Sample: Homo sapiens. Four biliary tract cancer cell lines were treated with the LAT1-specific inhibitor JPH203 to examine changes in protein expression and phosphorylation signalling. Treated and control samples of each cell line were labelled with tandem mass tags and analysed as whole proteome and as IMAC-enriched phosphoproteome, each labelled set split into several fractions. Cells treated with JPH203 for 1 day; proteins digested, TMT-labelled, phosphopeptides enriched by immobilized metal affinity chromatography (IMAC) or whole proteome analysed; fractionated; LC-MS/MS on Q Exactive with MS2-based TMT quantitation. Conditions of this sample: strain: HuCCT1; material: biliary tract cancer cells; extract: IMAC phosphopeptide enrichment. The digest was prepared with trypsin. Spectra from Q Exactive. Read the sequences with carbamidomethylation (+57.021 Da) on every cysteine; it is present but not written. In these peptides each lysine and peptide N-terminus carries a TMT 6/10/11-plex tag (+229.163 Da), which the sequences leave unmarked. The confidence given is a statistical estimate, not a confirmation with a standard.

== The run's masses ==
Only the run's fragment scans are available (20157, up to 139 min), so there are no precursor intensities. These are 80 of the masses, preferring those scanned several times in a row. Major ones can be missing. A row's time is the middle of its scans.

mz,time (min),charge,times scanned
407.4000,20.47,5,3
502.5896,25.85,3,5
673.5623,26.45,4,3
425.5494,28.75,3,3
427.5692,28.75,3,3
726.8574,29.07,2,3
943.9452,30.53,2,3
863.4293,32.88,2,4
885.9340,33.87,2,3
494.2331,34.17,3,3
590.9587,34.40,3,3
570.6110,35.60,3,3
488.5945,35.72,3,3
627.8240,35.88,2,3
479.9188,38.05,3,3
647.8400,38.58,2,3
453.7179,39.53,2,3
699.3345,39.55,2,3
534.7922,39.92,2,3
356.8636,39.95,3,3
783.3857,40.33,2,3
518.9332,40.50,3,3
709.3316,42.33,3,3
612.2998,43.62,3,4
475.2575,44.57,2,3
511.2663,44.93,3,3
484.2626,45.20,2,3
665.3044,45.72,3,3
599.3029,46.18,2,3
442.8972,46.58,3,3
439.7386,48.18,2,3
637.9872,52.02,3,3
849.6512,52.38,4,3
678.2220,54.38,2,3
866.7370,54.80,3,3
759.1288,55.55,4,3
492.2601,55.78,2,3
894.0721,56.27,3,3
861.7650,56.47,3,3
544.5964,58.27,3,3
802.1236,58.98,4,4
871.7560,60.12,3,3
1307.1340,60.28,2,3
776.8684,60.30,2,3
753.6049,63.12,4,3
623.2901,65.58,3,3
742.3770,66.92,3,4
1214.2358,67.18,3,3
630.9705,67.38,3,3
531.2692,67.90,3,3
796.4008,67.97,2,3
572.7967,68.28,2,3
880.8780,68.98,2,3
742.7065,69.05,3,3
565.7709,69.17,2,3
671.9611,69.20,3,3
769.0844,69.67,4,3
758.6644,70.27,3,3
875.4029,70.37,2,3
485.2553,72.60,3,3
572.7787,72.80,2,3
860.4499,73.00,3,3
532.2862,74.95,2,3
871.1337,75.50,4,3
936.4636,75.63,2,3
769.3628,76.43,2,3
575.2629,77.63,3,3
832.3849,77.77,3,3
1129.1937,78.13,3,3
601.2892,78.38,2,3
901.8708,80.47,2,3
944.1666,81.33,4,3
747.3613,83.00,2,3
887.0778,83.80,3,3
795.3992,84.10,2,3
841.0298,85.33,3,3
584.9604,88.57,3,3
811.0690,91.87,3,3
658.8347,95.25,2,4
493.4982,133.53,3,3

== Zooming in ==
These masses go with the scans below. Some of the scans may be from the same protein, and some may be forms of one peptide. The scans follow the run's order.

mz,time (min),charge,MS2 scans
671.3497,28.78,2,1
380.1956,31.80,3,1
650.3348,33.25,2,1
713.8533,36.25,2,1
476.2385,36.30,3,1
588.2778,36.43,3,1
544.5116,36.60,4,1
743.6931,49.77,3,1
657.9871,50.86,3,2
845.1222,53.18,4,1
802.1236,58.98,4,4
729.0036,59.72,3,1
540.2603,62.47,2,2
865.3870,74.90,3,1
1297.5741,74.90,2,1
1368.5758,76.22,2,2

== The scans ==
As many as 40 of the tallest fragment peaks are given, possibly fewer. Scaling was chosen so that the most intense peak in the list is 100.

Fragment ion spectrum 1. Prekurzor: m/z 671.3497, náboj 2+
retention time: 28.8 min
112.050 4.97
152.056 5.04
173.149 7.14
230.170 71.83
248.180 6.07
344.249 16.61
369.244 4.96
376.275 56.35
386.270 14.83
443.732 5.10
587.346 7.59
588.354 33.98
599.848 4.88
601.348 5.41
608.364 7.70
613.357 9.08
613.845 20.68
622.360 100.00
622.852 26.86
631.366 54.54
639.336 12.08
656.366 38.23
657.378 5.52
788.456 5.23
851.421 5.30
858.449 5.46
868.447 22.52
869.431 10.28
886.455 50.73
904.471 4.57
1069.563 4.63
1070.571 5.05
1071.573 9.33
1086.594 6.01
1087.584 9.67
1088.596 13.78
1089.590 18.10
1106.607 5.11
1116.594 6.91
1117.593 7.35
Peaks accounted for:
mz,ion
376.275,y1
588.354,y3
386.270,b1
587.346,b3
657.378,y4-98
858.449,y6-98
656.366,b4-98
868.447,b6-98
622.360,p-98^2
230.170,tag ion
Putative IDs:
- RSNS(+79.97)PDK - confident

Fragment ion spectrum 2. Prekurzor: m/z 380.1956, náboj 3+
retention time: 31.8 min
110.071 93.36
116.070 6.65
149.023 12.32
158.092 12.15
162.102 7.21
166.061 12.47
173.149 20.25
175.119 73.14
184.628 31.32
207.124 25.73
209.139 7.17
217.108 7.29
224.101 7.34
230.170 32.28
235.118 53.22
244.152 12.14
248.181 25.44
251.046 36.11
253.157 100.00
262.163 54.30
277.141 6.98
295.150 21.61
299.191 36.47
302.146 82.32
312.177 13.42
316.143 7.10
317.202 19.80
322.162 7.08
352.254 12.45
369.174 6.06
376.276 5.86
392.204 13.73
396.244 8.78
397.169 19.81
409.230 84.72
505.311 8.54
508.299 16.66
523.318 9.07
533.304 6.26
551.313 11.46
Peaks accounted for:
mz,ion
175.119,y1
312.177,y2
409.230,y3
508.299,y4
397.169,b1
316.143,b3^2
158.092,y1-17
295.150,y2-17
392.204,y3-17
396.244,b2-98
533.304,b3-98
369.174,a1
110.071,immonium H
230.170,tag ion
Putative IDs:
- S(+79.97)PHVPHR - confident

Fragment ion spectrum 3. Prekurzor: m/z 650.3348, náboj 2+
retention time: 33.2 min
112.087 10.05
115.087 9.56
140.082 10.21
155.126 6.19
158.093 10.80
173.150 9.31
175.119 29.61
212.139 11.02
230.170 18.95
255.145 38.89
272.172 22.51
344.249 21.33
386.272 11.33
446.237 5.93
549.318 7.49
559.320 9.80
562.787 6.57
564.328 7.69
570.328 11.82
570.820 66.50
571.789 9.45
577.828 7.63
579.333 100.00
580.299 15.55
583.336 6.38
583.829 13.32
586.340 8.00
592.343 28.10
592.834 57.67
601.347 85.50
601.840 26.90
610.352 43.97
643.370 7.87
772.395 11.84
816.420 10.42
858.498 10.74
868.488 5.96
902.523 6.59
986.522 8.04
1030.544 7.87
Peaks accounted for:
mz,ion
175.119,y1
272.172,y2
446.237,y4
559.320,y5
386.272,b1
158.093,y1-17
255.145,y2-17
816.420,y8-98
643.370,b4-98
601.347,p-98^2
112.087,immonium R-17
230.170,tag ion
Putative IDs:
- RSTS(+79.97)LSSPR - possible
- RS(+79.97)TSLSSPR - unlikely
- RST(+79.97)SLSSPR - unlikely
Positional isomers that this scan does not fully resolve.

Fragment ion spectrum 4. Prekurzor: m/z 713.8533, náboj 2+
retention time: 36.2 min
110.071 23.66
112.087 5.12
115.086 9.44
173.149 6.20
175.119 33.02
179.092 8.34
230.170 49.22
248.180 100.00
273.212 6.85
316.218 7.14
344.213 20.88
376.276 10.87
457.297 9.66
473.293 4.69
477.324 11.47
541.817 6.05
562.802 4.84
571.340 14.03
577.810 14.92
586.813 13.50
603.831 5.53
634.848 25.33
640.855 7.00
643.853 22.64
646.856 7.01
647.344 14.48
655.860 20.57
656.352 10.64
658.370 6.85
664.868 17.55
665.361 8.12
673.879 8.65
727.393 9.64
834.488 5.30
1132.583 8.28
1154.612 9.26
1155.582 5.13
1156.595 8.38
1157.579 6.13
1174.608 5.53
Peaks accounted for:
mz,ion
175.119,y1
344.213,b1
457.297,b2
571.340,b3
658.370,b4
727.393,b5-98
1154.612,b9-98
577.810,b9-98^2
316.218,a1
664.868,p-98^2
112.087,immonium R-17
230.170,tag ion
Putative IDs:
- NLNSS(+79.97)VRGDR - probable

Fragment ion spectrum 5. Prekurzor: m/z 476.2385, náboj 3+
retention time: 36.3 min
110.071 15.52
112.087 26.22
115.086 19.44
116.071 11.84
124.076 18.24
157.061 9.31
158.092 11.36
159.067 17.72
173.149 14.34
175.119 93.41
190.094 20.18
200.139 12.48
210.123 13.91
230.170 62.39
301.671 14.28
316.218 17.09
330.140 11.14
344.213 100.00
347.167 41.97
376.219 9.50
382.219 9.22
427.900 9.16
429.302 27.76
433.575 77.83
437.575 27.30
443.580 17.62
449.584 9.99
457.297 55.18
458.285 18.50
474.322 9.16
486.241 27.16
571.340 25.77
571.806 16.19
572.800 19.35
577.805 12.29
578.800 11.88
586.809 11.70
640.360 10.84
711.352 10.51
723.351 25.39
The same neutral mass as scan 4, in a different charge state and at about the same time. Recurring here: scan 4's b1, b2, b3 and y1.
Peaks accounted for:
mz,ion
175.119,y1
347.167,y3
301.671,y5^2
344.213,b1
457.297,b2
571.340,b3
158.092,y1-17
330.140,y3-17
486.241,y4-17
640.360,b4-18
577.805,b9-98^2
316.218,a1
429.302,a2
443.580,p-98^3
112.087,immonium R-17
230.170,tag ion
Putative IDs:
- NLNSS(+79.97)VRGDR - possible
- NLNS(+79.97)SVRGDR - possible
Positional isomers that this scan does not fully resolve.

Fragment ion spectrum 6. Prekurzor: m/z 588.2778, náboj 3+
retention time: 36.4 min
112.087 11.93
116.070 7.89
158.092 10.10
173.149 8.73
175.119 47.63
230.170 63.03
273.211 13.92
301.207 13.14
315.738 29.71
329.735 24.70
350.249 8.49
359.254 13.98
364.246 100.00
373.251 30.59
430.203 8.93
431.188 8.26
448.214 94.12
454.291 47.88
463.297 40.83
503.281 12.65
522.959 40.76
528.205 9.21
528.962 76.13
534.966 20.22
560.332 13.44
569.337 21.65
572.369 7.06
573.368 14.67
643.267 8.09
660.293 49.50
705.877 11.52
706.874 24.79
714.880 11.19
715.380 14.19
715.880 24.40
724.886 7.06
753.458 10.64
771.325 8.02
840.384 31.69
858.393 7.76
Peaks accounted for:
mz,ion
175.119,y1
448.214,y4
660.293,y6
301.207,b1
329.735,b2^2
158.092,y1-17
430.203,y4-18
431.188,y4-17
643.267,y6-17
840.384,y8-98
364.246,b3-98^2
503.281,b5-98^2
273.211,a1
112.087,immonium R-17
230.170,tag ion
Putative IDs:
- AKS(+79.97)PT(+79.97)PDGSER - confident

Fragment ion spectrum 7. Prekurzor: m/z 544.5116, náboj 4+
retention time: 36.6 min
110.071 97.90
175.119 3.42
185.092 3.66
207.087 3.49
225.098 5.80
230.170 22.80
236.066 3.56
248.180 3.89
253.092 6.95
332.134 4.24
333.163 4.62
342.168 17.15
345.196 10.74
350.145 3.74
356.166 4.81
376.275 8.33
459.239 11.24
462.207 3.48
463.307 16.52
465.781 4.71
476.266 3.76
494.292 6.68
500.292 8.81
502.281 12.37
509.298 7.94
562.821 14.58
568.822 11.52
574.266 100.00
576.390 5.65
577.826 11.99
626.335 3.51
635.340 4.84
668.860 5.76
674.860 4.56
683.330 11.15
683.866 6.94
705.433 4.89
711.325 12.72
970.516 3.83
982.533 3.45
Peaks accounted for:
mz,ion
376.275,y1
463.307,y2
576.390,y3
705.433,y4
345.196,b1
459.239,b2
574.266,b3
711.325,b4
356.166,b4^2
462.207,b6^2
465.781,y6-98^2
509.298,y7-98^2
577.826,y8-98^2
635.340,y9-98^2
683.866,y10-98^2
683.330,a4
207.087,internal HS-18
225.098,internal HS
253.092,internal DH
350.145,internal DHP
110.071,immonium H
230.170,tag ion
Putative IDs:
- DNDHPDHSS(+79.97)RELSK - likely
- DNDHPDHS(+79.97)SRELSK - unlikely
Positional isomers that this scan does not fully resolve.

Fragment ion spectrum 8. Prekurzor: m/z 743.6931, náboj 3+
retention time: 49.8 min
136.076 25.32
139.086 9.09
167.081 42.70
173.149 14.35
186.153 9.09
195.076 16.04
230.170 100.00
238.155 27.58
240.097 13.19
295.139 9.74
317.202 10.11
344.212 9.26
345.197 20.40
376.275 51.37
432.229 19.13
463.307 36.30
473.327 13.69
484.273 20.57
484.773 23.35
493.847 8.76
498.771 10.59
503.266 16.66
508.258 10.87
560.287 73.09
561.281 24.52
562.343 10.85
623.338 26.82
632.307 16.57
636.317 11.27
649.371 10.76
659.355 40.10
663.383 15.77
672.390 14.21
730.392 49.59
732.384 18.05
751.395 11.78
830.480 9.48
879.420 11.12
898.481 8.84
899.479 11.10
Peaks accounted for:
mz,ion
376.275,y1
463.307,y2
623.338,y3
751.395,y4
317.202,b1
560.287,b3
659.355,b4
730.392,b5
898.481,b7-98
230.170,tag ion
899.479,b7-98 13C
Putative IDs:
- SQDVAVS(+79.97)PQQQQCSK picked at isotope +1 - likely

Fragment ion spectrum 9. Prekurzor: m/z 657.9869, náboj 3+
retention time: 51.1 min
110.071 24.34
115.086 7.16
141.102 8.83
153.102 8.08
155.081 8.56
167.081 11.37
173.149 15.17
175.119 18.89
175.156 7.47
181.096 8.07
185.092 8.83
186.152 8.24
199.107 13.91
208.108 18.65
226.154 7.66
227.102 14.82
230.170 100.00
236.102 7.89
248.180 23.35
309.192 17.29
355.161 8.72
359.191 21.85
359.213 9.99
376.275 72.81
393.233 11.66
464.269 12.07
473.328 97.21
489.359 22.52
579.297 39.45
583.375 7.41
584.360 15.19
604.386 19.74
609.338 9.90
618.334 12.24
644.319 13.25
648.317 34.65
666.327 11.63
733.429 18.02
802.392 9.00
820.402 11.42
Peaks accounted for:
mz,ion
376.275,y1
473.328,y2
393.233,b1
464.269,b2
579.297,b3
666.327,b4
820.402,b6
583.375,y3-18
584.360,y3-17
648.317,b4-18
802.392,b6-18
355.161,internal PEQ
230.170,tag ion
Putative IDs:
- YADSPGASS(+79.97)PEQPK - likely
- YADSPGAS(+79.97)SPEQPK - unlikely
Positional isomers that this scan does not fully resolve.

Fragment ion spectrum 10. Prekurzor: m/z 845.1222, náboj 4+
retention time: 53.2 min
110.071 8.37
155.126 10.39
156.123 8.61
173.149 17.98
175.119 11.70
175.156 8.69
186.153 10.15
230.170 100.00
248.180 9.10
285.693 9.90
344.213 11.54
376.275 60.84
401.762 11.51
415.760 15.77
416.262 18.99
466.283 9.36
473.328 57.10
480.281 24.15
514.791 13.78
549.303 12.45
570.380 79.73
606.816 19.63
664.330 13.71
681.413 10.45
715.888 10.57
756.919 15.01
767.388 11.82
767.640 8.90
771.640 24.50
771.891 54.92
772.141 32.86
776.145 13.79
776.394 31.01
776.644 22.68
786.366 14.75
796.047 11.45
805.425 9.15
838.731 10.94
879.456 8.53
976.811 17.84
Peaks accounted for:
mz,ion
376.275,y1
473.328,y2
570.380,y3
285.693,y3^2
344.213,b1
415.760,b3^2
480.281,b4^2
681.413,y4-18
756.919,y9-98^2
514.791,b5-98^2
230.170,tag ion
Putative IDs:
- NKEES(+79.97)S(+79.97)DDEDKES(+79.97)EEEPPK - probable

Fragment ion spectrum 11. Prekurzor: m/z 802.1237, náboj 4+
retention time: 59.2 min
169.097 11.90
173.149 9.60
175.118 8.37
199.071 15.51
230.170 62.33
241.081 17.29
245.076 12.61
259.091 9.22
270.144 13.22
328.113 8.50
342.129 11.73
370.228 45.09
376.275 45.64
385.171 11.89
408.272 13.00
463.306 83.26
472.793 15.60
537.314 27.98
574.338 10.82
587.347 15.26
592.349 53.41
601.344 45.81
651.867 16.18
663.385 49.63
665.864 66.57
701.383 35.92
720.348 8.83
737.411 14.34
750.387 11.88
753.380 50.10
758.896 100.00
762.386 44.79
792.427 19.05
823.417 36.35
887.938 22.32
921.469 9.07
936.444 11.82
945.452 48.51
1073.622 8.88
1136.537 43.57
Peaks accounted for:
mz,ion
376.275,y1
463.306,y2
592.349,y3
663.385,y4
792.427,y5
921.469,y6
408.272,b3^2
472.793,b4^2
1073.622,b5
537.314,b5^2
601.344,b6^2
665.864,b7^2
701.383,b8^2
758.896,b9^2
823.417,b10^2
887.938,b11^2
945.452,b12^2
574.338,y3-18
750.387,b9-17^2
936.444,b12-18^2
241.081,internal EE-18
245.076,internal DE
259.091,internal EE
230.170,tag ion
Putative IDs:
- KVEEEQEADEEDVS(+79.97)EEEAESK - confident

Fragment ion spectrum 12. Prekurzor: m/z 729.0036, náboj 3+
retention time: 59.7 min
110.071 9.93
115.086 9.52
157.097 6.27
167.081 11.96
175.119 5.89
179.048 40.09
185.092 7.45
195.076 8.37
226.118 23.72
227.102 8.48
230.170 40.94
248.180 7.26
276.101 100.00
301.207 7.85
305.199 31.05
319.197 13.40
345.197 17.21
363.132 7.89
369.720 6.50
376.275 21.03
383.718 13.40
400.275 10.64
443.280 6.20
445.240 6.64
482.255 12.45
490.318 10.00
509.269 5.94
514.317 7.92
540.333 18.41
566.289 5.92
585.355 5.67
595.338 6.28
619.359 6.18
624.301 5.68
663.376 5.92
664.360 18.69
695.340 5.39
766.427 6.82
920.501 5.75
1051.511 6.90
Peaks accounted for:
mz,ion
175.119,y1
766.427,y7
383.718,y7^2
230.170,tag ion
Putative IDs:
- GPAST(+79.97)PTYS(+79.97)PAPTQPAPR - unlikely
- GPAS(+79.97)TPTYS(+79.97)PAPTQPAPR - unlikely
- GPAS(+79.97)T(+79.97)PTYSPAPTQPAPR - unlikely
- GPAST(+79.97)PTY(+79.97)SPAPTQPAPR - unlikely
Positional isomers that this scan does not fully resolve.

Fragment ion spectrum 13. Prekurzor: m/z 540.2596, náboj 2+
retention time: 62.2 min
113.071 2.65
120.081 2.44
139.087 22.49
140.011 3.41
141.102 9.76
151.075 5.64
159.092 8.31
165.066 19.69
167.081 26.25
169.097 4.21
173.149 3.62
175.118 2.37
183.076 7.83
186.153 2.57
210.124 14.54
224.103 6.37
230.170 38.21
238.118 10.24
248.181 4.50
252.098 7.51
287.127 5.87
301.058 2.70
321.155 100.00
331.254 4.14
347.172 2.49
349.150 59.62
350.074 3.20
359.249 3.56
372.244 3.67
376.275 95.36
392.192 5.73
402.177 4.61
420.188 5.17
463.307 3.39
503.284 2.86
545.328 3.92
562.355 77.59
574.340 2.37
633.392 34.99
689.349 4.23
Peaks accounted for: no ion series assigned
Putative IDs: unidentified

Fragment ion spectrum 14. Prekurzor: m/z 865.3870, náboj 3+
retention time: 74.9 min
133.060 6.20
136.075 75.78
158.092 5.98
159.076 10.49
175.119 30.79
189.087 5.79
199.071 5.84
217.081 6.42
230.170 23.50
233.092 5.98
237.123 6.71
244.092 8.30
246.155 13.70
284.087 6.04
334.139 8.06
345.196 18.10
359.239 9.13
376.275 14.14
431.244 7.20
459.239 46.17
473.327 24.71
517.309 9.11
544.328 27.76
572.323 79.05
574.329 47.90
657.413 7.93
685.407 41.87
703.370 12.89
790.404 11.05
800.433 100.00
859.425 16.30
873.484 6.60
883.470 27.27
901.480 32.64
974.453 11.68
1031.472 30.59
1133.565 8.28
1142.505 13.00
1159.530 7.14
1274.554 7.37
Peaks accounted for:
mz,ion
175.119,y1
246.155,y2
359.239,y3
517.309,y5
574.329,y6
703.370,y7
790.404,y8
345.196,b1
459.239,b2
572.323,b3
685.407,b4
800.433,b5
901.480,b6
158.092,y1-17
859.425,y9-98
974.453,y10-98
1031.472,y11-98
1159.530,y12-98
1274.554,y13-98
883.470,b6-18
1133.565,b8-18
431.244,a2
544.328,a3
657.413,a4
873.484,a6
159.076,internal SA
189.087,internal DT-28
199.071,internal DT-18
217.081,internal DT
244.092,internal DQ
136.075,immonium Y
230.170,tag ion
Putative IDs:
- DNLLDTYSADQGDS(+79.97)SEGGTLAR - probable
- DNLLDTYSADQGDSS(+79.97)EGGTLAR - unlikely
Positional isomers that this scan does not fully resolve.

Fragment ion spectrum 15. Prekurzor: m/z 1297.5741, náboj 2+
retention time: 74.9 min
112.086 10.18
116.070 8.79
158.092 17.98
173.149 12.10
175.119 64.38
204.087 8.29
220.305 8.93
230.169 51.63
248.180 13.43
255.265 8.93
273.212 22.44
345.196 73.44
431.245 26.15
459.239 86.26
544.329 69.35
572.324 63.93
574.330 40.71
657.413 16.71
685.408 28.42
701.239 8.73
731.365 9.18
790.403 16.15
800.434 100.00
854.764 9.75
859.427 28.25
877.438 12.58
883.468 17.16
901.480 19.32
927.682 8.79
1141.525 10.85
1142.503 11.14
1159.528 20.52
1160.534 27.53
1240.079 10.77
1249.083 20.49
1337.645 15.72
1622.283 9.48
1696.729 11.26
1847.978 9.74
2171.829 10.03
Same neutral mass as scan 14, at another charge and at about the same time. Recurring here: scan 14's b2, b3, b4, b5, b6, y1, y6 and y8.
Peaks accounted for:
mz,ion
175.119,y1
574.330,y6
790.403,y8
345.196,b1
459.239,b2
572.324,b3
685.408,b4
800.434,b5
901.480,b6
1337.645,b10
158.092,y1-17
859.427,y9-98
1159.528,y12-98
1696.729,y17-98
883.468,b6-18
431.245,a2
544.329,a3
657.413,a4
112.086,immonium R-17
230.169,tag ion
1160.534,y12-98 13C
Putative IDs:
- DNLLDTYSADQGDS(+79.97)SEGGTLAR - probable

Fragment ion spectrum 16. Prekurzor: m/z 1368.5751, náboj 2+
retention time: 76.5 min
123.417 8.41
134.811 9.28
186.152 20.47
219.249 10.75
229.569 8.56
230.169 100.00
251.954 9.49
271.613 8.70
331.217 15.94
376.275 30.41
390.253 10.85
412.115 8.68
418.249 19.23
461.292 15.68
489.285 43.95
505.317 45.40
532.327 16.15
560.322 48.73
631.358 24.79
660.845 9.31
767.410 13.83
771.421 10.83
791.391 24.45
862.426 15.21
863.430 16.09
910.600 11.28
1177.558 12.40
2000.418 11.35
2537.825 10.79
Peaks accounted for:
mz,ion
376.275,y1
505.317,y2
767.410,y4
331.217,b1
418.249,b2
489.285,b3
560.322,b4
631.358,b5
791.391,b6
862.426,b7
1177.558,b10
390.253,a2
461.292,a3
532.327,a4
230.169,tag ion
863.430,b7 13C
Putative IDs:
- TSAAACAVTDLS(+79.97)DDS(+79.97)DFDEK - probable
- TSAAACAVT(+79.97)DLSDDS(+79.97)DFDEK - unlikely
Positional isomers that this scan does not fully resolve.

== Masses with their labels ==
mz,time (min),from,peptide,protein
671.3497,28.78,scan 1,RSNS(+79.97)PDK,CCDC6
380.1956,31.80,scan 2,S(+79.97)PHVPHR,ITGB4
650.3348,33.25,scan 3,RSTS(+79.97)LSSPR (site uncertain),TOPORS
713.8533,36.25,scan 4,NLNSS(+79.97)VRGDR,TOPORS
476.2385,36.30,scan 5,NLNSS(+79.97)VRGDR (site uncertain),TOPORS
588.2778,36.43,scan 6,AKS(+79.97)PT(+79.97)PDGSER,YTHDC1
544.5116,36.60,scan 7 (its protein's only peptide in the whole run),DNDHPDHSS(+79.97)RELSK (site uncertain),FUT8 (rests on one peptide)
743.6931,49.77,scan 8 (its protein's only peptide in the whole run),SQDVAVS(+79.97)PQQQQCSK picked at isotope +1 (uncertain),"EDC3, if the peptide is right (rests on one peptide)"
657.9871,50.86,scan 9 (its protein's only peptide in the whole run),YADSPGASS(+79.97)PEQPK (site uncertain),ELF1 (rests on one peptide)
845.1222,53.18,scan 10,NKEES(+79.97)S(+79.97)DDEDKES(+79.97)EEEPPK,DEK
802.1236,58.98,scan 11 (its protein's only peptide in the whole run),KVEEEQEADEEDVS(+79.97)EEEAESK,TMX1 (rests on one peptide)
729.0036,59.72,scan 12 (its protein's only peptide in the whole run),GPAST(+79.97)PTYS(+79.97)PAPTQPAPR (only a guess),"CC2D1A, if the peptide is right (rests on one peptide)"
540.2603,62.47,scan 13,no label,-
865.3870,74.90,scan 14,DNLLDTYSADQGDS(+79.97)SEGGTLAR (site uncertain),QSOX2
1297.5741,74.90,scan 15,DNLLDTYSADQGDS(+79.97)SEGGTLAR,QSOX2
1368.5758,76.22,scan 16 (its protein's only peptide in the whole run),TSAAACAVTDLS(+79.97)DDS(+79.97)DFDEK (site uncertain),UTP3 (rests on one peptide)

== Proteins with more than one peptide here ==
- Scans 3, 4 and 5: 2 peptides of E3 ubiquitin-protein ligase Topors (TOPORS, Q9NS56). These scans cover residues 564-582 of its 1045 residues.